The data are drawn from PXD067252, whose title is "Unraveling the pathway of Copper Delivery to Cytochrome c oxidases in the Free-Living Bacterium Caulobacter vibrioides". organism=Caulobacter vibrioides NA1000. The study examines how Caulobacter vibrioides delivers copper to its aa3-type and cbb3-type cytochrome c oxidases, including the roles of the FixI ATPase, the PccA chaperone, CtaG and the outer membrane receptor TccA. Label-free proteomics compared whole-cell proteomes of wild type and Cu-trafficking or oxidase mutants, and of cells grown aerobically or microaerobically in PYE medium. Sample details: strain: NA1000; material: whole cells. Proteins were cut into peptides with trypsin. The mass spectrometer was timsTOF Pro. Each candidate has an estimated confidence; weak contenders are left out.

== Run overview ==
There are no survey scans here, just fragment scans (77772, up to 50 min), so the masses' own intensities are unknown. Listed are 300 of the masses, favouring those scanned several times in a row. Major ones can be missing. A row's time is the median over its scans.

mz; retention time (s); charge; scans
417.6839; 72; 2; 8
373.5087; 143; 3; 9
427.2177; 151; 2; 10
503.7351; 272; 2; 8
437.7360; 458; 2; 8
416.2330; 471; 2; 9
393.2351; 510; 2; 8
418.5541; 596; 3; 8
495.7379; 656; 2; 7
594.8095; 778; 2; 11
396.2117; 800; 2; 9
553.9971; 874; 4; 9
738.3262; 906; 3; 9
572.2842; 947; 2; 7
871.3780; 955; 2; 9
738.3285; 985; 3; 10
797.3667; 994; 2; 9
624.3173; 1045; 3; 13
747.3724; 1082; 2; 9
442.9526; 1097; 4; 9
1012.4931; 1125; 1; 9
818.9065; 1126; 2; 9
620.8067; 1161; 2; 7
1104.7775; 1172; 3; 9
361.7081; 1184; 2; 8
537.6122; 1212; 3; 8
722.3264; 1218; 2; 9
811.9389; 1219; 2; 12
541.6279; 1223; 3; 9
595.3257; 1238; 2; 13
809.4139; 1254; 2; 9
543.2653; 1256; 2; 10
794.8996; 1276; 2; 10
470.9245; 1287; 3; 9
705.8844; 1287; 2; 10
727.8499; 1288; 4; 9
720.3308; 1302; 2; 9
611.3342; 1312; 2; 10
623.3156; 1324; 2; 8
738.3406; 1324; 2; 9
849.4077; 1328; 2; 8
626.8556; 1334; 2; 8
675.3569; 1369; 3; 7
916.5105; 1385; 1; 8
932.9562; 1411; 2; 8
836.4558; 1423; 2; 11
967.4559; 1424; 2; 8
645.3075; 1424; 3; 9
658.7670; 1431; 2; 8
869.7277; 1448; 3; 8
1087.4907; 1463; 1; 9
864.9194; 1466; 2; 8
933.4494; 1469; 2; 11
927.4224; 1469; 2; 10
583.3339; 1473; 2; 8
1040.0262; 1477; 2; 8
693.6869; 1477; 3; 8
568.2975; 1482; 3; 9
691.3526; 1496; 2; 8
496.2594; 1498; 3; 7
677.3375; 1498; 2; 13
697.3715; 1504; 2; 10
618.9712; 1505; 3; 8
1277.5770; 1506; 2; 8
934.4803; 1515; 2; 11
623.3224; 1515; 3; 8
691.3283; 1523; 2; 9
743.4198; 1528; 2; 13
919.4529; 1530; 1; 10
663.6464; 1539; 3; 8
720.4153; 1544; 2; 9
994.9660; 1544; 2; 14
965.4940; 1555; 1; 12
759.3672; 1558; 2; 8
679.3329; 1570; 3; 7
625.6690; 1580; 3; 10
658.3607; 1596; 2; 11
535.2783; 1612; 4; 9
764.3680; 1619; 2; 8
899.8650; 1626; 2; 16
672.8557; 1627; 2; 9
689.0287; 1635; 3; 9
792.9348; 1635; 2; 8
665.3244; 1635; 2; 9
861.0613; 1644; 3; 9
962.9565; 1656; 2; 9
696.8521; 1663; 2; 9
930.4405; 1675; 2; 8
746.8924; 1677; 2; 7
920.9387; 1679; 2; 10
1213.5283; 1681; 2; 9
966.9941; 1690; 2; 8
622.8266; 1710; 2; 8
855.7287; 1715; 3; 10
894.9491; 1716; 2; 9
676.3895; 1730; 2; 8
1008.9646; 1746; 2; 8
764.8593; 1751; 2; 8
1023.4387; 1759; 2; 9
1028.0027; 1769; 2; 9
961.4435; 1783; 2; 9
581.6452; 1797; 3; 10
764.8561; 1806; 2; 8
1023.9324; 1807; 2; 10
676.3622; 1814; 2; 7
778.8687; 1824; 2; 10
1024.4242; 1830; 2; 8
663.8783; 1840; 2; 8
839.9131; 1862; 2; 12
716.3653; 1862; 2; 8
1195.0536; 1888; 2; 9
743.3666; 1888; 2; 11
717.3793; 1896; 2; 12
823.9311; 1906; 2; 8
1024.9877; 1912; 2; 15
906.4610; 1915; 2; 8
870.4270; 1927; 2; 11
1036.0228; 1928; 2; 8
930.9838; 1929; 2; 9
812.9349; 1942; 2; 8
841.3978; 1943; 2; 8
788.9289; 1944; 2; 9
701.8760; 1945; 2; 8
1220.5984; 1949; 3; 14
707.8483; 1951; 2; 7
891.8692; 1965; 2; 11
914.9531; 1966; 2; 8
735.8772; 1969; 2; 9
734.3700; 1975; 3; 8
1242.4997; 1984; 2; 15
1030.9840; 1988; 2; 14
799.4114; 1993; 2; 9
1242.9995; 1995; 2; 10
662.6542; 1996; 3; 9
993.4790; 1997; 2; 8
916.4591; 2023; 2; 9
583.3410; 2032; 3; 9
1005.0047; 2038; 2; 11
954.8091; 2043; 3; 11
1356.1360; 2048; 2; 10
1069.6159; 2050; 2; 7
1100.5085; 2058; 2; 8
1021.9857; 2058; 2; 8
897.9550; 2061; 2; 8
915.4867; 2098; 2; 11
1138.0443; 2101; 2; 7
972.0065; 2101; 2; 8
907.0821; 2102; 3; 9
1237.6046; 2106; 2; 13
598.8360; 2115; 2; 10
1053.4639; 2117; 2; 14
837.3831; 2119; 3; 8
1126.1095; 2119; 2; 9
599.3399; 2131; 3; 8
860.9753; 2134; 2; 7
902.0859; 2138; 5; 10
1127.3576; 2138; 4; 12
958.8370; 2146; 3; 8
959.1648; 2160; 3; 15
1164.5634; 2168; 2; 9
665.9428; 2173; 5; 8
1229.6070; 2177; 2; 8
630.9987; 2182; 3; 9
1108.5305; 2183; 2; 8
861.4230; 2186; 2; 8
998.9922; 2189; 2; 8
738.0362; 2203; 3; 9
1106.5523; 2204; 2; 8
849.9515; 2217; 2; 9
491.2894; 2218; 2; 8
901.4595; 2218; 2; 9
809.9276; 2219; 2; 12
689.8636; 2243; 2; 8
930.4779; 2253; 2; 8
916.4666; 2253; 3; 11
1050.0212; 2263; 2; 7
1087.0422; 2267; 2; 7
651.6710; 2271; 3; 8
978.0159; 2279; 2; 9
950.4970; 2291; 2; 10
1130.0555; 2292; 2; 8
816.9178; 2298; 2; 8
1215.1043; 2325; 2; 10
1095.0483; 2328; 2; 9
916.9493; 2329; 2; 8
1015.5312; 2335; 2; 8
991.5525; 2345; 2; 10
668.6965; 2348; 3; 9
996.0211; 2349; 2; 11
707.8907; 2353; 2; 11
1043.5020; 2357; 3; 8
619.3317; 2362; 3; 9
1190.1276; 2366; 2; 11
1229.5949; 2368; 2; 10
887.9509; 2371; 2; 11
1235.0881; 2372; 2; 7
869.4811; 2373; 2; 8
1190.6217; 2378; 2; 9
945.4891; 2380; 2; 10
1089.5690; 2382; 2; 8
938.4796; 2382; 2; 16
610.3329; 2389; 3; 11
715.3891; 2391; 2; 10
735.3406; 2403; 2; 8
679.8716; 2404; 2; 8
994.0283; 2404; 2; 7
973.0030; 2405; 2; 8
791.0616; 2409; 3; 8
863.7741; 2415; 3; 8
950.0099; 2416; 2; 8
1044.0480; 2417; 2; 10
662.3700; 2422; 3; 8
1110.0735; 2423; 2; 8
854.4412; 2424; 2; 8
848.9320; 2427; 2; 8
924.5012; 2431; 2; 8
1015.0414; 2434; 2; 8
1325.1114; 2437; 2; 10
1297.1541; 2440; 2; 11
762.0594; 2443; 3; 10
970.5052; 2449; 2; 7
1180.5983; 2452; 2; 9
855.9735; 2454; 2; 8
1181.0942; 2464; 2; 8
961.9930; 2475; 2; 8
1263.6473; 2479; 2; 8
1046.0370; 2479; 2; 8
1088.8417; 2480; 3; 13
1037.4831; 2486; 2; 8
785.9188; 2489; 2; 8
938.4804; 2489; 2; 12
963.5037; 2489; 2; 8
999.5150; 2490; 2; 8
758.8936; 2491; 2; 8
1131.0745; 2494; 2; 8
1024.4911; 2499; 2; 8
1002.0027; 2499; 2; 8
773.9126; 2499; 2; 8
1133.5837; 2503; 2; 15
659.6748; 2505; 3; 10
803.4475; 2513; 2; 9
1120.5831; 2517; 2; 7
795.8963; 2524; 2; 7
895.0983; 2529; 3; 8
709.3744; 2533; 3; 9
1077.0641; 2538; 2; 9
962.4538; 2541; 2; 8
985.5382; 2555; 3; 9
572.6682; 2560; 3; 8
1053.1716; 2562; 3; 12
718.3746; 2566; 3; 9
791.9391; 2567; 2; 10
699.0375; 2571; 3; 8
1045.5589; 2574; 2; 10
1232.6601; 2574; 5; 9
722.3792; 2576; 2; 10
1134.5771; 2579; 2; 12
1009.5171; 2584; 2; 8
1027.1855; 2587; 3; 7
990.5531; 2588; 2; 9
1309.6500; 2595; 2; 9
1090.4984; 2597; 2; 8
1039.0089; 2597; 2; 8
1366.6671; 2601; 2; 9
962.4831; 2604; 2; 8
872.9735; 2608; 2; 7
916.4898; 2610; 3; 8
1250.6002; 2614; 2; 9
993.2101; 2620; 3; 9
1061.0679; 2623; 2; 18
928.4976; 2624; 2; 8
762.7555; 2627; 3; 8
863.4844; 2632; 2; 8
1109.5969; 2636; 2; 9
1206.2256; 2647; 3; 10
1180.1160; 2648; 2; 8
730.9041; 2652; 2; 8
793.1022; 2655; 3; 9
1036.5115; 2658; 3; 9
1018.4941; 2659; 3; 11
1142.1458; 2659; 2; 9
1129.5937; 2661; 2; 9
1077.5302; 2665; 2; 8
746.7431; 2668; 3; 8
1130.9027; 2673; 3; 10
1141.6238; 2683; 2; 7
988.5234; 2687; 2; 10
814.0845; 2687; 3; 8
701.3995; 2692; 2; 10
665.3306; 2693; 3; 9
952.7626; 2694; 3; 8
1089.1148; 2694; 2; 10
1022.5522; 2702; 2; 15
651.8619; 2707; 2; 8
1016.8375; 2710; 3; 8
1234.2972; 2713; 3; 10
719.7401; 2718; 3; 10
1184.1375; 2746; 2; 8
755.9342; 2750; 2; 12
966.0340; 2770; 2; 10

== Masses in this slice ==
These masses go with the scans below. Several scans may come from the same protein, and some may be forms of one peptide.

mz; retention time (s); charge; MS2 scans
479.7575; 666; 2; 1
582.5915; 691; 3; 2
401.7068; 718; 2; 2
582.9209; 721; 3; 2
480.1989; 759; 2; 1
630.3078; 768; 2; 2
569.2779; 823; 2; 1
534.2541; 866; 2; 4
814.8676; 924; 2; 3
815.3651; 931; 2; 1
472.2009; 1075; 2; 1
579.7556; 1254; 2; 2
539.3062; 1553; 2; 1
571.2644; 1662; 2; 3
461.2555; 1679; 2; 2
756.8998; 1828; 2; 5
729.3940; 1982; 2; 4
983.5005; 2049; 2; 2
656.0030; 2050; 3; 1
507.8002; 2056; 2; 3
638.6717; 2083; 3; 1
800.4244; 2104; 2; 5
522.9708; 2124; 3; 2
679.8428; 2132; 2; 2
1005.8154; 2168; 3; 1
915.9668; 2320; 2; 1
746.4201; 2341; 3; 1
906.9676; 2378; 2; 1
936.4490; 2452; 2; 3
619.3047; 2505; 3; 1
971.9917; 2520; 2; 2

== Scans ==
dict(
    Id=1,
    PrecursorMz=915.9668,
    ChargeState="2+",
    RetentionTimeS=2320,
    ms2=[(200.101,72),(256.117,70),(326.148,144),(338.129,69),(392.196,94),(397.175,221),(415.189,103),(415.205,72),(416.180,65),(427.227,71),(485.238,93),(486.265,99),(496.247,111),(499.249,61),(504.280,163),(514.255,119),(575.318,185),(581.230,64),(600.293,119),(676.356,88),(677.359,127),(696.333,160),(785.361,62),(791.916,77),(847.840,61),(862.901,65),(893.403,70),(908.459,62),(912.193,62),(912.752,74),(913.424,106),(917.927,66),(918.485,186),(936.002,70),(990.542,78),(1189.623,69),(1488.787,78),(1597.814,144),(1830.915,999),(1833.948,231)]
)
Assignment: SAGGAAVEAQAEITALTDR
Confidence: fairly confident, 90%
Identified fragments:
| m/z | ion |
|---|---|
| 397.175 | b6-H2O |
| 918.485 | y8 |
| 575.318 | y5 |
| 504.280 | y4 |
| 696.333 | b9-H2O |
| 326.148 | b5-H2O |
| 1597.814 | y16-H2O |
| 514.255 | b7 |
| 496.247 | b7-H2O |
| 913.424 | b11 |
| 415.189 | b6 |
| 486.265 | y4-H2O |
| 676.356 | y6 |
| 200.101 | int(GAA) |

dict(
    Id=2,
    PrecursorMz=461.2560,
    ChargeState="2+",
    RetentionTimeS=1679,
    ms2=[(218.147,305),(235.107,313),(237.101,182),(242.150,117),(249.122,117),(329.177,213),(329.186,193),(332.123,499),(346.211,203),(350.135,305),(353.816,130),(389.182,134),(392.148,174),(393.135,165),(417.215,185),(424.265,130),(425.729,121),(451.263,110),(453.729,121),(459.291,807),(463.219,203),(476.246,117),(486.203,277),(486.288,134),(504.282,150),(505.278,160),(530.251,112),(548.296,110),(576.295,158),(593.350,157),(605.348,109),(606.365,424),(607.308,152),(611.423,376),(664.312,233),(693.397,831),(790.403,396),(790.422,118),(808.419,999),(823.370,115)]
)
Assignment: IDSFIQAK
Confidence: confident, 99%
Identified fragments:
| m/z | ion |
|---|---|
| 808.419 | y7 |
| 693.397 | y6 |
| 459.291 | y4 |
| 332.123 | int(DSF-H2O) |
| 606.365 | y5 |
| 790.403 | y7-H2O |
| 235.107 | int(SF) |
| 218.147 | y2 |
| 350.135 | int(DSF) |
| 346.211 | y3 |
| 463.219 | b4 |
| 329.186 | y3-NH3 |
| 576.295 | b5 |
| 242.150 | int(IQ) |

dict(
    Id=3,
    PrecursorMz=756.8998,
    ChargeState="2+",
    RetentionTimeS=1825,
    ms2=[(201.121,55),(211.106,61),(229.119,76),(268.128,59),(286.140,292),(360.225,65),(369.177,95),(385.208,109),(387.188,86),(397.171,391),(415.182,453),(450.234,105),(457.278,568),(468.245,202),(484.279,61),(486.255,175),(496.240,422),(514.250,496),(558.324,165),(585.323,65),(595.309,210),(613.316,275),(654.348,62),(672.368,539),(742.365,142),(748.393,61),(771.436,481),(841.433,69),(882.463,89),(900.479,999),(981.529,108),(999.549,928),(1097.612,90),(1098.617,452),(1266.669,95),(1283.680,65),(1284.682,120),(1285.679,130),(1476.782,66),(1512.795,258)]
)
Assignment: EVGEVVEVNTPGGVK
Confidence: confident, 99%
Identified fragments:
| m/z | ion |
|---|---|
| 900.479 | y9 |
| 999.549 | y10 |
| 457.278 | y5 |
| 672.368 | y7 |
| 514.250 | b5 |
| 771.436 | y8 |
| 415.182 | b4 |
| 1098.617 | y11 |
| 496.240 | b5-H2O |
| 397.171 | b4-H2O |
| 286.140 | b3 |
| 613.316 | b6 |
| 1512.795 | prec |
| 595.309 | b6-H2O |
| 486.255 | a5 |
| 558.324 | y6 |
| 742.365 | b7 |
| 1285.679 | y13 iso1 |
| 1284.682 | y13 |
| 385.208 | int(VGEV) |
| 981.529 | y10-H2O |
| 1266.669 | y13-H2O |
| 882.463 | y9-H2O |
| 387.188 | a4 |
| 229.119 | b2 |
| 841.433 | b8 |
| 585.323 | a6 |
| 360.225 | y4 |
| 211.106 | b2-H2O |
| 748.393 | prec-NH3++ |
| 268.128 | b3-H2O |
| 201.121 | a2 |

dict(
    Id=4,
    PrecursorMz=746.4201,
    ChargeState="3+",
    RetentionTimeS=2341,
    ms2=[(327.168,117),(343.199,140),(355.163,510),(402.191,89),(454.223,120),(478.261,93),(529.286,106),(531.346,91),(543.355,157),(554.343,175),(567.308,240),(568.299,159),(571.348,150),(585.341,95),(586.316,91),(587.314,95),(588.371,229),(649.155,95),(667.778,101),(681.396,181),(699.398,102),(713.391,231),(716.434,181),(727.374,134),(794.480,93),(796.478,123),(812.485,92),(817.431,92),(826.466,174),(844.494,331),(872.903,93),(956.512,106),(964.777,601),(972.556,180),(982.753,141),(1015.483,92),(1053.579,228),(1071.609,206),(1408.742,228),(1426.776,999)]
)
Assignment: LQTATALLPQEVQQQGLTVAK
Confidence: confident, 99%
Identified fragments:
| m/z | ion |
|---|---|
| 355.163 | int(PQE) |
| 844.494 | y8 |
| 713.391 | y13++ |
| 588.371 | y6 |
| 1053.579 | y20-H2O++ |
| 1408.742 | y13-NH3 |
| 1071.609 | y10 |
| 681.396 | b7-H2O |
| 716.434 | y7 |
| 972.556 | y9 |
| 826.466 | y15++ |
| 568.299 | b6-H2O |
| 571.348 | y6-NH3 |
| 343.199 | b3 |
| 699.398 | b7 |
| 478.261 | y9-NH3++ |
| 794.480 | b8-H2O |
| 812.485 | b8 |
| 531.346 | y5 |
| 586.316 | b6 |

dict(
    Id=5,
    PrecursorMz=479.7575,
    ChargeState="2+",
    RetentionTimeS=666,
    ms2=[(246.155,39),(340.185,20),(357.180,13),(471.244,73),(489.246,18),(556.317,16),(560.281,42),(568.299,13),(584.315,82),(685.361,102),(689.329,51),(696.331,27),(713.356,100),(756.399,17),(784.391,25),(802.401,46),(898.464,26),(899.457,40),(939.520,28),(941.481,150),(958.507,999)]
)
Assignment: RIEANEAR
Confidence: confident, 99%
Identified fragments:
| m/z | ion |
|---|---|
| 958.507 | prec |
| 685.361 | a6 |
| 713.356 | b6 |
| 584.315 | b5 |
| 471.244 | prec-NH3++ |
| 689.329 | y6 |
| 802.401 | y7 |
| 560.281 | y5 |
| 246.155 | y2 |
| 696.331 | b6-NH3 |
| 784.391 | b7 |
| 489.246 | y4 |
| 756.399 | a7 |
| 556.317 | a5 |
| 357.180 | b6++ |

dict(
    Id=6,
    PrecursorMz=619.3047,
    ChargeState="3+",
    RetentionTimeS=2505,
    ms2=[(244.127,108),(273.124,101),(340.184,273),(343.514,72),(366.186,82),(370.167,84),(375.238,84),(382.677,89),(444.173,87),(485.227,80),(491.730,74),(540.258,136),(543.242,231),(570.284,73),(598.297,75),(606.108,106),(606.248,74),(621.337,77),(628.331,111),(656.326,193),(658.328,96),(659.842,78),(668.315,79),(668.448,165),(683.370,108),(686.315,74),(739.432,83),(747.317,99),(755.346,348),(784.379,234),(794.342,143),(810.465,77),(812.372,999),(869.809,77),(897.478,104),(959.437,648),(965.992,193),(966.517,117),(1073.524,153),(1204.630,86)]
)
Assignment: VDGVGDIQLFGSQYAMR
Confidence: confident, 99%
Identified fragments:
| m/z | ion |
|---|---|
| 812.372 | y7 |
| 959.437 | y8 |
| 755.346 | y6 |
| 784.379 | b8 |
| 543.242 | b6 |
| 656.326 | b7 |
| 540.258 | y4 |
| 628.331 | a7 |
| 244.127 | a3 |
| 897.478 | b9 |
| 668.315 | y5 |

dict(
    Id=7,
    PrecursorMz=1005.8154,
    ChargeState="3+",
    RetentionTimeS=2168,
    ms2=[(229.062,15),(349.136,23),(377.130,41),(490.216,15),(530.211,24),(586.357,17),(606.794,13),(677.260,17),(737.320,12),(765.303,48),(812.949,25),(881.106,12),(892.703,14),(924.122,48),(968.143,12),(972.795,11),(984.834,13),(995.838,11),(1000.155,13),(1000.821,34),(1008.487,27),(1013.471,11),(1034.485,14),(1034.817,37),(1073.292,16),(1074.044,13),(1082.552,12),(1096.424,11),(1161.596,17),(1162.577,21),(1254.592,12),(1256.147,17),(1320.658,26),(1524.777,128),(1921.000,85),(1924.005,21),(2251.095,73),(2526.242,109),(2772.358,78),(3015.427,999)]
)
Assignment: NMMLGM(ox)ASQDPSLVGVRPNGQDDTPQLK
Confidence: fairly confident, 90%
Identified fragments:
| m/z | ion |
|---|---|
| 3015.427 | prec |
| 1524.777 | y14 |
| 2526.242 | y24 |
| 1921.000 | y18 |
| 2251.095 | y21 |
| 765.303 | b7 |
| 924.122 | y26+++ |
| 377.130 | b3 |
| 530.211 | b5-NH3 |
| 349.136 | a3 |
| 1161.596 | y22++ |
| 586.357 | y5 |
| 229.062 | b2-NH3 |
| 490.216 | b4 |
| 1000.155 | prec-NH3+++ |
| 606.794 | y11++ |
| 1074.044 | y20-NH3++ |
| 1082.552 | y20++ |
| 1254.592 | y24-H2O++ |

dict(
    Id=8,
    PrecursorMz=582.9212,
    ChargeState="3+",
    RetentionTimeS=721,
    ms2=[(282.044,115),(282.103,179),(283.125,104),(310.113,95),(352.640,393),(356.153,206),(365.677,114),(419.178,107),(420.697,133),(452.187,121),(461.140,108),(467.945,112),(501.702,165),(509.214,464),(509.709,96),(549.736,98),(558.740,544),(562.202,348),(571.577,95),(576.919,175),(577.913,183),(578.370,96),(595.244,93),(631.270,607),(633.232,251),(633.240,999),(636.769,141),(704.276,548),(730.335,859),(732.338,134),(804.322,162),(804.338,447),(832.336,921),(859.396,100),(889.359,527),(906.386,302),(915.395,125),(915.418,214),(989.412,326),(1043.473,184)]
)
Assignment: HN(deam)GHDAAQGQVSSTEAH
Confidence: fairly confident, 95%
Identified fragments:
| m/z | ion |
|---|---|
| 633.240 | b6 |
| 832.336 | b8 |
| 730.335 | y7 |
| 631.270 | y6 |
| 704.276 | b7 |
| 558.740 | b11++ |
| 889.359 | b9 |
| 509.214 | b10++ |
| 804.338 | a8 |
| 352.640 | b7++ |
| 562.202 | b5 |
| 915.418 | y9 |
| 356.153 | y3 |
| 1043.473 | y10 |
| 576.919 | prec-H2O+++ |
| 636.769 | b13-H2O++ |
| 420.697 | y8-H2O++ |
| 365.677 | y7++ |
| 549.736 | b11-H2O++ |
| 310.113 | b3 |

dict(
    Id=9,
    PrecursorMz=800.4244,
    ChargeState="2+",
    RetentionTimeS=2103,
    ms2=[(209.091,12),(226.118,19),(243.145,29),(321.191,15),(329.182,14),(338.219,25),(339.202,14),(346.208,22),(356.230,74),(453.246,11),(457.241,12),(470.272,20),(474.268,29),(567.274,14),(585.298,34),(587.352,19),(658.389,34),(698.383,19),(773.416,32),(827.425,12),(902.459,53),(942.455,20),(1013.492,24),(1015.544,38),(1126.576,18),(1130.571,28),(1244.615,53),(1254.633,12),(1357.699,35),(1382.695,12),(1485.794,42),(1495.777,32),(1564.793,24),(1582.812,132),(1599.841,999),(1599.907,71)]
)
Assignment: NKLNDLEDALQQAK
Confidence: confident, 99%
Identified fragments:
| m/z | ion |
|---|---|
| 1599.841 | prec |
| 356.230 | b3 |
| 1244.615 | y11 |
| 902.459 | y8 |
| 1485.794 | y13 |
| 1015.544 | y9 |
| 1357.699 | y12 |
| 658.389 | y6 |
| 585.298 | b5 |
| 773.416 | y7 |
| 474.268 | y4 |
| 243.145 | b2 |
| 1130.571 | y10 |
| 338.219 | b3-H2O |
| 1013.492 | b9 |
| 346.208 | y3 |
| 942.455 | b8 |
| 470.272 | b4 |
| 226.118 | b2-NH3 |
| 587.352 | y5 |
| 698.383 | b6 |
| 1126.576 | b10 |
| 329.182 | y3-NH3 |
| 339.202 | b3-NH3 |
| 827.425 | b7 |
| 457.241 | y4-NH3 |
| 1382.695 | b12 |
| 1254.633 | b11 |
| 453.246 | b4-NH3 |

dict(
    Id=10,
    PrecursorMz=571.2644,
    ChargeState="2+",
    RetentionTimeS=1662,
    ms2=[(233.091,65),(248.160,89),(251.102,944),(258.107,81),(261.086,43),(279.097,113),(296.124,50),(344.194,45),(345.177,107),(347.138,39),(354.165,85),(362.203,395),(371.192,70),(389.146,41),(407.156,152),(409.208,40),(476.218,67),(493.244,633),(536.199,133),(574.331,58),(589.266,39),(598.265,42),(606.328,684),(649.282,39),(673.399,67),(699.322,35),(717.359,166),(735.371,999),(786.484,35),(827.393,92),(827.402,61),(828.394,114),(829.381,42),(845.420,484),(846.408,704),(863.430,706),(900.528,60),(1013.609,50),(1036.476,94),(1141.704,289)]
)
Assignment: DYQELMNTK
Confidence: confident, 99%
Identified fragments:
| m/z | ion |
|---|---|
| 735.371 | y6 |
| 251.102 | a2 |
| 863.430 | y7 |
| 846.408 | y7-NH3 |
| 606.328 | y5 |
| 493.244 | y4 |
| 845.420 | y7-H2O |
| 362.203 | y3 |
| 717.359 | y6-H2O |
| 407.156 | b3 |
| 536.199 | b4 |
| 279.097 | b2 |
| 345.177 | y3-NH3 |
| 248.160 | y2 |
| 258.107 | int(QE) |
| 371.192 | int(QEL) |
| 476.218 | y4-NH3 |
| 344.194 | y3-H2O |
| 261.086 | b2-H2O |
| 389.146 | b3-H2O |
| 649.282 | b5 |
| 347.138 | int(MNT) |
Probable second peptide in the scan: KLNLVAQSIR/2 at m/z 571.35, with y5 574.331, y6 673.399, y7 786.484, y8 900.528, y9 1013.609

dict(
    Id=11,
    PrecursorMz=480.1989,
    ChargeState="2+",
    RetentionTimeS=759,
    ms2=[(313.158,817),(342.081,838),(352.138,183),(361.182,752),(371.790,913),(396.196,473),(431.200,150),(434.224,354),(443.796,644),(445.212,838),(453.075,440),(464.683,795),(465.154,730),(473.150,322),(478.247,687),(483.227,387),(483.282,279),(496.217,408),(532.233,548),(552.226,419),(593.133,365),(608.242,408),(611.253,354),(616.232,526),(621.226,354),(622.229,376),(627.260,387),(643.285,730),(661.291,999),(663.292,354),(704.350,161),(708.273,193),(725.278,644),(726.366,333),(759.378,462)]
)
Assignment: SFNDM(ox)SSR
Confidence: fairly confident, 90%
Identified fragments:
| m/z | ion |
|---|---|
| 661.291 | y6-CH4SO |
| 725.278 | y6 |
| 496.217 | y4 |
| 611.253 | y5 |
| 708.273 | y6-NH3 |

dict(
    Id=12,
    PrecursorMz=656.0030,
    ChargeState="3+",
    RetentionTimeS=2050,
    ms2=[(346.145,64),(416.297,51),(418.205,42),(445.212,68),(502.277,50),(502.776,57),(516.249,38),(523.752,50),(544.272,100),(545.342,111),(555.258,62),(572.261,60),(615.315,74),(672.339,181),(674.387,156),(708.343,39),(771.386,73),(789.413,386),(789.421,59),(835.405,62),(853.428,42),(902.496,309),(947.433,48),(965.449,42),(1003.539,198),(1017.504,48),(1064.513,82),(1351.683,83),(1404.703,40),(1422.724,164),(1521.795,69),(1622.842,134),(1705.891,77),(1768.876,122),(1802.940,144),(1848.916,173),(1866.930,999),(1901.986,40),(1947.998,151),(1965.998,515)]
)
Assignment: VPM(ox)TVAGYQTLDEELKR
Confidence: confident, 99%
Identified fragments:
| m/z | ion |
|---|---|
| 1866.930 | y16 |
| 1965.998 | prec |
| 789.413 | y6 |
| 902.496 | y7 |
| 1003.539 | y8 |
| 672.339 | b7 |
| 1848.916 | y16-H2O |
| 1422.724 | y12 |
| 674.387 | y5 |
| 1802.940 | y16-CH4SO |
| 1622.842 | y14 |
| 545.342 | y4 |
| 1351.683 | y11 |
| 1064.513 | b10 |
| 615.315 | b6 |
| 1521.795 | y13 |
| 445.212 | b4 |
| 346.145 | int(PM(ox)T) |
| 835.405 | b8 |
| 502.776 | y8++ iso1 |
| 416.297 | y3 |
| 502.277 | y8++ |
| 1404.703 | y12-H2O |
| 516.249 | int(PM(ox)TVA) |

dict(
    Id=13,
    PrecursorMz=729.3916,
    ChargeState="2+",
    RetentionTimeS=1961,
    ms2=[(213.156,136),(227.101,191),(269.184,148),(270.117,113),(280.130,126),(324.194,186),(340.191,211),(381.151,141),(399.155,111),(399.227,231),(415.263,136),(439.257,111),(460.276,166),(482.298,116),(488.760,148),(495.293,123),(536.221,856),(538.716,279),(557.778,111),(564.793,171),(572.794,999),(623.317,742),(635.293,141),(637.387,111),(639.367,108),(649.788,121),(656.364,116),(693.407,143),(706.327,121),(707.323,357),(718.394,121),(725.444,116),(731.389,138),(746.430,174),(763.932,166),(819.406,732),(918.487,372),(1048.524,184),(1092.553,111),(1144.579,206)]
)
Assignment: LVTPEVIAVHENH
Confidence: confident, 99%
Identified fragments:
| m/z | ion |
|---|---|
| 572.794 | y10++ |
| 536.221 | y4 |
| 623.317 | y11++ |
| 819.406 | y7 |
| 918.487 | y8 |
| 1144.579 | y10 |
| 227.101 | int(PE) |
| 381.151 | y3-H2O |
| 635.293 | y5 |
| 213.156 | b2 |
| 706.327 | y6 |
| 270.117 | y2 |
| 399.155 | y3 |
| 439.257 | int(PEVI) |
| 639.367 | b6 |

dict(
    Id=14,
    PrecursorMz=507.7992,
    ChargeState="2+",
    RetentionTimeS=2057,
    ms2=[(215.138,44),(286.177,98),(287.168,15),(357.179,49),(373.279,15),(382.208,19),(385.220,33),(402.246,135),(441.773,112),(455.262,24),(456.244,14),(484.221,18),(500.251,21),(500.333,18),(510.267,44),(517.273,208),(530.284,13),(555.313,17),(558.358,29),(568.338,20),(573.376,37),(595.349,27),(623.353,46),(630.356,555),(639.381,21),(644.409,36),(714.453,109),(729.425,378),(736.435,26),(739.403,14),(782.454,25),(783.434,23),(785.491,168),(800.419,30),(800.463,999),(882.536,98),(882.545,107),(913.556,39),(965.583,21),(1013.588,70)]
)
Assignment: TLAVLDQVR
Confidence: confident, 99%
Identified fragments:
| m/z | ion |
|---|---|
| 800.463 | y7 |
| 630.356 | y5 |
| 729.425 | y6 |
| 517.273 | y4 |
| 402.246 | y3 |
| 286.177 | b3 |
| 357.179 | int(LDQ) |
| 215.138 | b2 |
| 385.220 | y3-NH3 |
| 595.349 | b6-H2O |
| 782.454 | y7-H2O |
| 783.434 | y7-NH3 |
| 500.251 | y4-NH3 |
| 456.244 | int(VLDQ) |
Probable second peptide in the scan: MPAGVGQLIK/2 at m/z 507.30, with y3 373.279, y5 558.358, y7 714.453, y8 785.491, y9 882.545

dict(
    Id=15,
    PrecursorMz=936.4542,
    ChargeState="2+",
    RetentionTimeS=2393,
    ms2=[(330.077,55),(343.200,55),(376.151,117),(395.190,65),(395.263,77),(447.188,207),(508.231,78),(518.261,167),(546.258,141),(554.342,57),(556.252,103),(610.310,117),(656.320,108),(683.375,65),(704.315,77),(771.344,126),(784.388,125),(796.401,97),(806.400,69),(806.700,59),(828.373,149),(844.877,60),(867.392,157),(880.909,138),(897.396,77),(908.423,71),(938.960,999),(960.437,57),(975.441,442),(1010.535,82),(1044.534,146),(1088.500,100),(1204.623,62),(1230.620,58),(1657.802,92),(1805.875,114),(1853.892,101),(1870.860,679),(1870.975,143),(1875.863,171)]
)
Relative to scan 6, the neutral mass is about 16.00 Da heavier. The peaks in common include scan 6's b7 and b8. Shifted by that mass: that scan's y4 to 556.252, y6 to 771.344, y7 to 828.373, y8 to 975.441.
Assignment: VDGVGDIQLFGSQYAM(ox)R
Confidence: fairly confident, 90%
Identified fragments:
| m/z | ion |
|---|---|
| 975.441 | y8 |
| 828.373 | y7 |
| 1044.534 | b10 |
| 771.344 | y6 |
| 784.388 | b8 |
| 656.320 | b7 |
| 556.252 | y4 |
| 1088.500 | y9 |
| 1657.802 | y15 |

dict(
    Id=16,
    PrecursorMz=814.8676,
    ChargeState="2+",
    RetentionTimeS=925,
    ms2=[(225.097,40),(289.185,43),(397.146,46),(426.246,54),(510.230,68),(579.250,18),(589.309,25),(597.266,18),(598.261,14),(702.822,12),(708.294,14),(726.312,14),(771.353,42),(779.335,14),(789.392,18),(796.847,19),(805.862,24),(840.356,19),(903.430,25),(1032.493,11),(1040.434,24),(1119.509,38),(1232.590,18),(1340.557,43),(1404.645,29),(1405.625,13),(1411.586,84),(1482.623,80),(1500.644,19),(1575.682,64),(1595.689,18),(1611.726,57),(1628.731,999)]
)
Assignment: SHGDLSENAEYHAAK
Confidence: confident, 99%
Identified fragments:
| m/z | ion |
|---|---|
| 1628.731 | prec |
| 1411.586 | b13 |
| 1482.623 | b14 |
| 510.230 | b5 |
| 426.246 | y4 |
| 397.146 | b4 |
| 1340.557 | b12 |
| 289.185 | y3 |
| 771.353 | y14++ |
| 225.097 | b2 |
| 1119.509 | y10 |
| 1404.645 | y13 |
| 589.309 | y5 |
| 903.430 | y8 |
| 805.862 | prec-H2O++ |
| 1040.434 | b10 |
| 840.356 | b8 |
| 789.392 | y7 |
| 597.266 | b6 |
| 579.250 | b6-H2O |
| 1232.590 | y11 |
| 726.312 | b7 |
| 708.294 | b7-H2O |
| 702.822 | y13++ |

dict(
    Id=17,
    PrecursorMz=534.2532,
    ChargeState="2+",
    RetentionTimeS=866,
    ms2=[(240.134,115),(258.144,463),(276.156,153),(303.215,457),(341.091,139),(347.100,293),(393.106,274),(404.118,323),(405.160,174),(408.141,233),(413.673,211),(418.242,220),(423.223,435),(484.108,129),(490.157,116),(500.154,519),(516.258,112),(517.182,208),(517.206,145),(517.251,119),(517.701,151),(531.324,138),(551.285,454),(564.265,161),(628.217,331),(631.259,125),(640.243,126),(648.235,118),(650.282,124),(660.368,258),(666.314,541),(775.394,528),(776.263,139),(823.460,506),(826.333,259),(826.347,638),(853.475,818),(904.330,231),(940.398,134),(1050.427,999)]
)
Assignment: YEDEIN(deam)KR
Confidence: confident, 98%
Identified fragments:
| m/z | ion |
|---|---|
| 775.394 | y6 |
| 303.215 | y2 |
| 660.368 | y5 |
| 408.141 | b3 |
| 418.242 | y3 |
| 531.324 | y4 |

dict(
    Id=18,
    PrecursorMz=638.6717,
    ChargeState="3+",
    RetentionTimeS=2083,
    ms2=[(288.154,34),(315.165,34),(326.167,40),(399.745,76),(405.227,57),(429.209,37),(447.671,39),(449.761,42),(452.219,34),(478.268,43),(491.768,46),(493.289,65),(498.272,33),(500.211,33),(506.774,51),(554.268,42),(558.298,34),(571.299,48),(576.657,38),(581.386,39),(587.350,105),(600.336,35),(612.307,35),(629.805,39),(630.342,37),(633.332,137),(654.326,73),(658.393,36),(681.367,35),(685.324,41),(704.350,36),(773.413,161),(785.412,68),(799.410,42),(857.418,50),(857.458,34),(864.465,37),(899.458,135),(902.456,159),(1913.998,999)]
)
Relative to scan 9, this peptide measures about 314.16 Da heavier. Shared peaks include scan 9's y5, y6, y7 and y8. Shifted by that mass: scan 9's b5 to 899.458 (b8 here).
Assignment: DAKNKLNDLEDALQQAK
Confidence: confident, 98%
Identified fragments:
| m/z | ion |
|---|---|
| 1913.998 | prec |
| 773.413 | y7 |
| 902.456 | y8 |
| 899.458 | b8 |
| 587.350 | y5 |
| 506.774 | b9++ |
| 571.299 | b10++ |
| 429.209 | b4 |
| 864.465 | y15++ |
| 658.393 | y6 |
| 315.165 | b3 |

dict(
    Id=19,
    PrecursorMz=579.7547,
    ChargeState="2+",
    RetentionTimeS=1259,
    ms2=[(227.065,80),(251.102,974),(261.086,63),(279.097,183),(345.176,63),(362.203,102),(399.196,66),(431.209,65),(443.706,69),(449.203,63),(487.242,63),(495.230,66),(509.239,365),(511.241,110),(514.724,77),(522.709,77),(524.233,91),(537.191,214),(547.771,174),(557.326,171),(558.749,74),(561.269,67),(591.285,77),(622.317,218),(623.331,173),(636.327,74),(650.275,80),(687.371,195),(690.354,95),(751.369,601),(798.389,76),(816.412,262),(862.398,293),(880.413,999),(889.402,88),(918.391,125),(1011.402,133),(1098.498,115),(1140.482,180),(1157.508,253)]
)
Against scan 10, the neutral mass is about 16.98 Da heavier. Recurring here: that scan's b2 and y3. Moved by the same mass: that scan's y7 to 880.413.
Assignment: DYQ(deam)ELM(ox)NTK
Confidence: confident, 99%
Identified fragments:
| m/z | ion |
|---|---|
| 880.413 | y7 |
| 251.102 | a2 |
| 751.369 | y6 |
| 509.239 | y4 |
| 862.398 | y7-H2O |
| 816.412 | y7-CH4SO |
| 622.317 | y5 |
| 537.191 | b4 |
| 687.371 | y6-CH4SO |
| 279.097 | b2 |
| 362.203 | y3 |
| 650.275 | b5 |
| 261.086 | b2-H2O |
| 345.176 | y3-NH3 |

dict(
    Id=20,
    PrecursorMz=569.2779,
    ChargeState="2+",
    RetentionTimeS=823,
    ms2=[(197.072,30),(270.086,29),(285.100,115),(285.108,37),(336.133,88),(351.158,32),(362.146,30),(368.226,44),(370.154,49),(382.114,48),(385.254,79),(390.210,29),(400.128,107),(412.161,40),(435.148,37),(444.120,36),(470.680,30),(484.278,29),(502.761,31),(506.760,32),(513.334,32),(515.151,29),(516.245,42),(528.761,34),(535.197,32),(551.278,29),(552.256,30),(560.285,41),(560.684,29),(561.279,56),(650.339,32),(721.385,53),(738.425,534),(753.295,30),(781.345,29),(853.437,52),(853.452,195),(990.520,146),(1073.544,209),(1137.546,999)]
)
Assignment: M(ox)HDPQQPIR
Confidence: confident, 99%
Identified fragments:
| m/z | ion |
|---|---|
| 1137.546 | prec |
| 738.425 | y6 |
| 853.452 | y7 |
| 990.520 | y8 |
| 285.100 | b2 |
| 400.128 | b3 |
| 385.254 | y3 |
| 382.114 | b3-H2O |
| 368.226 | y3-NH3 |
| 753.295 | b6 |

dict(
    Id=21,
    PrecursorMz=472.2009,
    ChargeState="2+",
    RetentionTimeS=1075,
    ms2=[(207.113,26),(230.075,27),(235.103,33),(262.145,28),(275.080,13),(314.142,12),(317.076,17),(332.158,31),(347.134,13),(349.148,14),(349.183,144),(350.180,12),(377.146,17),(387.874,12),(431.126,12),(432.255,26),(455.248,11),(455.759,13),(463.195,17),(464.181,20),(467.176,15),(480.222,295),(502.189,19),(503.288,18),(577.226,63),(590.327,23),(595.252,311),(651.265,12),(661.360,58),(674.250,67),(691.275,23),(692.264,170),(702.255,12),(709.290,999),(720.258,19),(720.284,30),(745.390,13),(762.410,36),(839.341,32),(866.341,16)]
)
Compared with scan 11, the neutral mass is about 16.00 Da lighter. Moved by the same mass: scan 11's y4 to 480.222, y5 to 595.252, y6 to 709.290.
Assignment: SFNDMSSR
Confidence: confident, 99%
Identified fragments:
| m/z | ion |
|---|---|
| 709.290 | y6 |
| 595.252 | y5 |
| 480.222 | y4 |
| 692.264 | y6-NH3 |
| 349.183 | y3 |
| 235.103 | b2 |
| 839.341 | y7-NH3 |
| 332.158 | y3-NH3 |
| 230.075 | int(ND) |
| 207.113 | a2 |
| 691.275 | y6-H2O |
| 464.181 | b4 |
| 377.146 | int(FND) |
| 463.195 | prec-H2O++ |
| 349.148 | b3 |

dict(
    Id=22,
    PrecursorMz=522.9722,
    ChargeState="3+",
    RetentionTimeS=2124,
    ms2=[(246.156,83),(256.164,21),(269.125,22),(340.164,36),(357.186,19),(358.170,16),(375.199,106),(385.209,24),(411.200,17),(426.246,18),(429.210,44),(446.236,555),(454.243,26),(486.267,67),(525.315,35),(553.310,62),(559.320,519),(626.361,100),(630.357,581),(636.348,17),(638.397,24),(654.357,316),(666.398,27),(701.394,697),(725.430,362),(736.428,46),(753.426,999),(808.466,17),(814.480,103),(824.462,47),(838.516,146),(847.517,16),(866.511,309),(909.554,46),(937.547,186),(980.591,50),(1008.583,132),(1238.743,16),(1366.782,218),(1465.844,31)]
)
Assignment: TVERPAVIAAIAEAR
Confidence: confident, 99%
Identified fragments:
| m/z | ion |
|---|---|
| 753.426 | b7 |
| 701.394 | y7 |
| 630.357 | y6 |
| 446.236 | y4 |
| 559.320 | y5 |
| 725.430 | a7 |
| 654.357 | b6 |
| 866.511 | b8 |
| 1366.782 | y13 |
| 937.547 | b9 |
| 838.516 | a8 |
| 1008.583 | b10 |
| 375.199 | y3 |
| 814.480 | y8 |
| 626.361 | a6 |
| 246.156 | y2 |
| 486.267 | b4 |
| 980.591 | a10 |
| 909.554 | a9 |
| 429.210 | y4-NH3 |
| 1465.844 | y14 |
| 454.243 | int(ERPA) |
| 385.209 | int(AIAE) |
| 256.164 | int(IAA) |
| 357.186 | y3-H2O |
| 636.348 | b6-H2O |
| 358.170 | y3-NH3 |

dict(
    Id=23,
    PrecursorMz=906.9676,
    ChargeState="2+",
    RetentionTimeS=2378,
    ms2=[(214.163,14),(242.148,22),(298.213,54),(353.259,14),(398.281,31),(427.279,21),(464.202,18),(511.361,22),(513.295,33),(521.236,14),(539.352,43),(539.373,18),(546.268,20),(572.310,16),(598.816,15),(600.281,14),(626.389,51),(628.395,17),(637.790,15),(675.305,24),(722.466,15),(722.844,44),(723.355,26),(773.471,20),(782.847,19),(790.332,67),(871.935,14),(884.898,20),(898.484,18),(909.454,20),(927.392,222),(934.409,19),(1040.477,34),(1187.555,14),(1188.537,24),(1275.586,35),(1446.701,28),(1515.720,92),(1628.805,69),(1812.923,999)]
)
Assignment: ALLAGLSFIHDEENQR
Confidence: confident, 99%
Identified fragments:
| m/z | ion |
|---|---|
| 1812.923 | prec |
| 927.392 | y7 |
| 1515.720 | y13 |
| 1628.805 | y14 |
| 790.332 | y6 |
| 298.213 | b3 |
| 626.389 | b7 |
| 722.844 | y12++ |
| 539.352 | b6 |
| 1040.477 | y8 |
| 675.305 | y5 |
| 511.361 | a6 |
| 242.148 | int(LAG) |
| 546.268 | y4 |
| 637.790 | y10++ |
| 1187.555 | y9 |

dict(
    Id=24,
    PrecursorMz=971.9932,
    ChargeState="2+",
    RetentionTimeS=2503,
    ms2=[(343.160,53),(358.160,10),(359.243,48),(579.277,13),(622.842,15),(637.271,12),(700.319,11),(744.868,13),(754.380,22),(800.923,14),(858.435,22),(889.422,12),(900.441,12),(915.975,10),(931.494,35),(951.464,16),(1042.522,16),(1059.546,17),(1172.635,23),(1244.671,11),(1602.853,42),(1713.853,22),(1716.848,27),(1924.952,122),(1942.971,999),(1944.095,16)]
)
Assignment: LNDLEDALQQ(deam)AKEDLAR
Confidence: fairly confident, 85%
Identified fragments:
| m/z | ion |
|---|---|
| 343.160 | b3 |
| 359.243 | y3 |
| 931.494 | y8 |
| 1172.635 | y10 |
| 858.435 | y15++ |
| 1059.546 | y9 |
| 1042.522 | y9-NH3 |
| 800.923 | y14++ |
| 700.319 | b6 |

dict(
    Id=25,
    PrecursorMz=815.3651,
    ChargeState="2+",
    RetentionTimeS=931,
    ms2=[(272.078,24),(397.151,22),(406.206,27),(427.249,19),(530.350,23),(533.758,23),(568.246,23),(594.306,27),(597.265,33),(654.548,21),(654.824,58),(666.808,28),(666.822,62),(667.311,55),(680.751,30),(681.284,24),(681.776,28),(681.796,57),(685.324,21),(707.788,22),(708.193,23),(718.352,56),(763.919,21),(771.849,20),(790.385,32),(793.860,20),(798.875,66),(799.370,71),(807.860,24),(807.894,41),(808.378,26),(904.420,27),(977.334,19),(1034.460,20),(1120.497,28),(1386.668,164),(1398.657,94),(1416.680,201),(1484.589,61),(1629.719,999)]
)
Assignment: unidentified

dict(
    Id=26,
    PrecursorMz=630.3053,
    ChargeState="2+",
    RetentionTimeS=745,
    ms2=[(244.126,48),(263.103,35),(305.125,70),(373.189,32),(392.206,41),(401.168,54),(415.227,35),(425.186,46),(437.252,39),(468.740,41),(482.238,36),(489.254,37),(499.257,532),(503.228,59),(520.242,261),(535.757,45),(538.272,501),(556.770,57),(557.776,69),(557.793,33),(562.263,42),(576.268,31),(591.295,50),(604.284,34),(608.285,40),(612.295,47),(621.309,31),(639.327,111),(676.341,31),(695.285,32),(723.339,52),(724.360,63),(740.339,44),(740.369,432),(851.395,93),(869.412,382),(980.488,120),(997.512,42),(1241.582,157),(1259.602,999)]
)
Assignment: FDKETTPHER
Confidence: confident, 99%
Identified fragments:
| m/z | ion |
|---|---|
| 1259.602 | prec |
| 499.257 | y8++ |
| 538.272 | y4 |
| 740.369 | y6 |
| 869.412 | y7 |
| 520.242 | b4 |
| 980.488 | y8-NH3 |
| 639.327 | y5 |
| 851.395 | y7-H2O |
| 556.770 | y9++ |
| 723.339 | y6-NH3 |
| 997.512 | y8 |
| 263.103 | b2 |
| 373.189 | b3-H2O |

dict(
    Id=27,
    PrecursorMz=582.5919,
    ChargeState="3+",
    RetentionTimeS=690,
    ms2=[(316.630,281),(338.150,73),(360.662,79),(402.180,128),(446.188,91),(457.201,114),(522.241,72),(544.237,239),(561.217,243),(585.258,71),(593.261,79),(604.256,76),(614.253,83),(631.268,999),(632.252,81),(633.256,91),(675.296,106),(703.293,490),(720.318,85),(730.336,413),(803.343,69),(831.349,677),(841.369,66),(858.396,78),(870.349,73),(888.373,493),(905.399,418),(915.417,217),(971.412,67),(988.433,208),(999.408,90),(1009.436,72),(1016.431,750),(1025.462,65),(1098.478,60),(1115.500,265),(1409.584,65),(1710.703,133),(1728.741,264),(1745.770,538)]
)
Relative to scan 8, this peptide measures about 0.99 Da lighter. The peaks in common include that scan's y6, y7 and y9. Moved by the same mass: scan 8's b5 to 561.217, b6 to 632.252, b7 to 703.293, b8 to 831.349, b9 to 888.373.
Assignment: HNGHDAAQGQVSSTEAH
Confidence: confident, 99%
Identified fragments:
| m/z | ion |
|---|---|
| 631.268 | y6 |
| 1016.431 | b10 |
| 831.349 | b8 |
| 1745.770 | prec |
| 888.373 | b9 |
| 703.293 | b7 |
| 730.336 | y7 |
| 316.630 | b6++ |
| 1115.500 | b11 |
| 561.217 | b5 |
| 544.237 | y5 |
| 915.417 | y9 |
| 988.433 | a10 |
| 457.201 | y4 |
| 675.296 | a7 |
| 446.188 | b4 |
| 999.408 | b10-NH3 |
| 632.252 | b6 |
| 593.261 | b12-NH3++ |
| 858.396 | y8 |
| 604.256 | a6 |
| 338.150 | y3-H2O |
| 522.241 | y10++ |
| 841.369 | y8-NH3 |
| 1025.462 | y10-H2O |
| 1098.478 | b11-NH3 |

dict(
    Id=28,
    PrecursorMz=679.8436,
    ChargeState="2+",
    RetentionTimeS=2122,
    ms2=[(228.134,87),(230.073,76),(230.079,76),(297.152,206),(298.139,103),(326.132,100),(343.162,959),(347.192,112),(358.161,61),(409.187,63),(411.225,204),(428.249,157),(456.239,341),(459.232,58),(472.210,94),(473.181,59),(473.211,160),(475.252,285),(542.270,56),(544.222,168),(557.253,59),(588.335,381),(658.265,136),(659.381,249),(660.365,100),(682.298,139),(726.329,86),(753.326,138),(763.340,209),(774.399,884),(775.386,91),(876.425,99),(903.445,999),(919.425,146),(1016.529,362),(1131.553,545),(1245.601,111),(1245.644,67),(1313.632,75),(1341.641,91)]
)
Compared with scan 24, the neutral mass is about 584.30 Da lighter. The peaks in common include scan 24's b3. Moved by the same mass: that scan's y8 to 347.192 (y3 here), y9 to 475.252 (y4 here), y10 to 588.335 (y5 here).
Assignment: LNDLEDALQQ(deam)AK
Confidence: fairly confident, 90%
Competing matches: LNDLEDALQ(deam)QAK (doubtful, 5%)
These differ only in where the modification sits.
Identified fragments (best match):
| m/z | ion |
|---|---|
| 903.445 | y8 |
| 343.162 | b3 |
| 774.399 | y7 |
| 1131.553 | y10 |
| 588.335 | y5 |
| 1016.529 | y9 |
| 456.239 | b4 |
| 475.252 | y4 |
| 428.249 | a4 |
| 682.298 | b6-H2O |
| 347.192 | y3 |
| 1245.601 | y11 |
| 326.132 | b3-NH3 |
| 228.134 | b2 |
| 230.079 | int(ND) |
| 358.161 | int(DLE) |

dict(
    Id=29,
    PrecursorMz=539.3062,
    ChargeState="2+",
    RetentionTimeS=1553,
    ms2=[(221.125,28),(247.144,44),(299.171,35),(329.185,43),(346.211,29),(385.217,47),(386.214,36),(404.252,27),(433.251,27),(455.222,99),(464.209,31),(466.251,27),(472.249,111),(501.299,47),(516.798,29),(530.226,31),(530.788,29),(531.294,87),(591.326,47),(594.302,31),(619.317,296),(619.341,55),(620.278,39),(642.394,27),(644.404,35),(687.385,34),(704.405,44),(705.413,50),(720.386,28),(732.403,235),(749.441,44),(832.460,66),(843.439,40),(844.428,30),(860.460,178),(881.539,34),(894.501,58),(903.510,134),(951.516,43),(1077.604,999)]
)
Relative to scan 2, the neutral mass is about 156.10 Da heavier. The peaks in common include scan 2's y3. Moved by the same mass: scan 2's b4 to 619.317 (b5 here), b5 to 732.403 (b6 here).
Assignment: RIDSFIQAK
Confidence: confident, 99%
Identified fragments:
| m/z | ion |
|---|---|
| 1077.604 | prec |
| 619.317 | b5 |
| 732.403 | b6 |
| 860.460 | b7 |
| 472.249 | b4 |
| 455.222 | b4-NH3 |
| 832.460 | a7 |
| 591.326 | a5 |
| 385.217 | b3 |
| 704.405 | a6 |
| 329.185 | y3-NH3 |
| 843.439 | b7-NH3 |
| 346.211 | y3 |
| 530.788 | prec-NH3++ |
| 466.251 | b8++ |

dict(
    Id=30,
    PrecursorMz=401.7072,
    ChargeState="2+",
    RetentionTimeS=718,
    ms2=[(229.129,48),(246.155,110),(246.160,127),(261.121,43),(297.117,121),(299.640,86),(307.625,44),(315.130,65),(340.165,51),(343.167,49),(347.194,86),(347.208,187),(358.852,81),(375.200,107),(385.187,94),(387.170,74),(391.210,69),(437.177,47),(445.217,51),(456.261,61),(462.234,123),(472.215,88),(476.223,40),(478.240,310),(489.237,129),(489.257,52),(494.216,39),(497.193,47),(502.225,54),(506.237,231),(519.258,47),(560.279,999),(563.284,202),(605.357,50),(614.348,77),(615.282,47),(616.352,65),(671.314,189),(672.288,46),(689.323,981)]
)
Against scan 5, this peptide measures about 156.10 Da lighter. The peaks in common include that scan's y2, y4, y5 and y6.
Assignment: IEANEAR
Confidence: fairly confident, 95%
Identified fragments:
| m/z | ion |
|---|---|
| 560.279 | y5 |
| 689.323 | y6 |
| 671.314 | y6-H2O |
| 489.237 | y4 |
| 297.117 | int(EAN-H2O) |
| 246.155 | y2 |
| 375.200 | y3 |
| 472.215 | y4-NH3 |
| 315.130 | int(EAN) |
| 229.129 | y2-NH3 |
| 672.288 | y6-NH3 |

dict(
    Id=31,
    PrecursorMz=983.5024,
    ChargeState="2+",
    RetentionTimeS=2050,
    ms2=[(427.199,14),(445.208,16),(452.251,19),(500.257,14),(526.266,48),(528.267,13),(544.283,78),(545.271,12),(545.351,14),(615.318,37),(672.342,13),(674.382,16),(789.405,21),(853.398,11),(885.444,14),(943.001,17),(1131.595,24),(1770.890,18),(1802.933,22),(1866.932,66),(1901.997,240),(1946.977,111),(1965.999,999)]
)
The same neutral mass as scan 12, in a different charge state and at about the same time. The peaks in common include that scan's b4, b6, b7, y4, y5, y6 and y16.
Assignment: VPM(ox)TVAGYQTLDEELKR
Confidence: confident, 99%
Identified fragments:
| m/z | ion |
|---|---|
| 1965.999 | prec |
| 544.283 | b5 |
| 1866.932 | y16 |
| 526.266 | b5-H2O |
| 615.318 | b6 |
| 1131.595 | y9 |
| 1802.933 | y16-CH4SO |
| 789.405 | y6 |
| 674.382 | y5 |
| 445.208 | b4 |
| 427.199 | b4-H2O |
| 885.444 | y15++ |
| 545.351 | y4 |
| 672.342 | b7 |

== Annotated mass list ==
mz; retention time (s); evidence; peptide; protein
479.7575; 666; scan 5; RIEANEAR; YjgP/YjgQ family membrane permease (A0A0H3C7C4)
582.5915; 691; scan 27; HNGHDAAQGQVSSTEAH; acrB2
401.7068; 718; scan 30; IEANEAR; YjgP/YjgQ family membrane permease (A0A0H3C7C4)
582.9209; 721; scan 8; HN(deam)GHDAAQGQVSSTEAH; acrB2
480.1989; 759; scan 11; SFNDM(ox)SSR; acrB2
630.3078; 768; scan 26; FDKETTPHER; OsmC-related redox protein (A0A0H3CDX4)
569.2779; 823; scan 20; M(ox)HDPQQPIR; Ribonuclease BN (A0A0H3CAM7)
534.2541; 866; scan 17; YEDEIN(deam)KR; KRT1 of Homo sapiens (or a close relative), a contaminant
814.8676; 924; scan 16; SHGDLSENAEYHAAK; greA
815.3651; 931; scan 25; not assigned; -
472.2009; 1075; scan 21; SFNDMSSR; acrB2
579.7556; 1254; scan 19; DYQ(deam)ELM(ox)NTK; KRT1 of Homo sapiens (or a close relative), a contaminant
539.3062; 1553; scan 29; RIDSFIQAK; Beta-lactamase family protein (A0A0H3CB89)
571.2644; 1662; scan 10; DYQELMNTK; KRT1 of Homo sapiens (or a close relative), a contaminant
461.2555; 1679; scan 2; IDSFIQAK; Beta-lactamase family protein (A0A0H3CB89)
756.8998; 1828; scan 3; EVGEVVEVNTPGGVK; greA
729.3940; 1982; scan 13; LVTPEVIAVHENH; Family 67 glycosyl hydrolase protein (A0A0H3C783)
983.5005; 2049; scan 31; VPM(ox)TVAGYQTLDEELKR; greA
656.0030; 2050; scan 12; VPM(ox)TVAGYQTLDEELKR; greA
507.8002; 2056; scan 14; TLAVLDQVR; acrB2
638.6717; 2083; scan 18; DAKNKLNDLEDALQQAK; KRT1 of Homo sapiens (or a close relative), a contaminant
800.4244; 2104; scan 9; NKLNDLEDALQQAK; KRT1 of Homo sapiens (or a close relative), a contaminant
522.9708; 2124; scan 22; TVERPAVIAAIAEAR; greA
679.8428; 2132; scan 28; LNDLEDALQQ(deam)AK (site uncertain); KRT1 of Homo sapiens (or a close relative), a contaminant
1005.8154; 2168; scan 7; NMMLGM(ox)ASQDPSLVGVRPNGQDDTPQLK; acrB2
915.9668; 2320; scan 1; SAGGAAVEAQAEITALTDR; Family 67 glycosyl hydrolase protein (A0A0H3C783)
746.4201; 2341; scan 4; LQTATALLPQEVQQQGLTVAK; acrB2
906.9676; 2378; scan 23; ALLAGLSFIHDEENQR; Ribonuclease BN (A0A0H3CAM7)
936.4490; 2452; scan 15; VDGVGDIQLFGSQYAM(ox)R; acrB2
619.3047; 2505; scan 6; VDGVGDIQLFGSQYAMR; acrB2
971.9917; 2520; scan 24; LNDLEDALQQ(deam)AKEDLAR; KRT1 of Homo sapiens (or a close relative), a contaminant

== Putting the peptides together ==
- Scans 1 and 13: 2 peptides of Family 67 glycosyl hydrolase protein (CCNA_00578, A0A0H3C783). These scans cover residues 628-646 and 833-845 of its 845 residues.
- Scans 2 and 29: 2 peptides of Beta-lactamase family protein (CCNA_03294, A0A0H3CB89). These scans cover residues 16-24 of its 408 residues.
- Scans 3, 12, 16, 22 and 31: 4 peptides of Transcription elongation factor GreA (greA, B8H1V7). These scans cover residues 4-20, 23-52 and 133-147 of its 157 residues.
- Scans 4, 6, 7, 8, 11, 14, 15, 21 and 27: 6 peptides of Efflux pump membrane transporter (acrB2, A0A0H3C4R5). These scans cover residues 112-132, 170-186, 519-526, 587-595, 700-727 and 1035-1051 of its 1051 residues.
- Scans 5 and 30: 2 peptides of YjgP/YjgQ family membrane permease (CCNA_01761, A0A0H3C7C4). These scans cover residues 201-208 of its 368 residues.
- Scans 9, 10, 17, 18, 19, 24 and 28: 6 peptides of Keratin, type II cytoskeletal 1 (KRT1, P04264, Homo sapiens), a common contaminant. These scans cover residues 270-277, 439-460 and 464-472 of its 644 residues.
- Scans 20 and 23: 2 peptides of Ribonuclease BN (CCNA_01916, A0A0H3CAM7). These scans cover residues 13-21 and 142-157 of its 328 residues.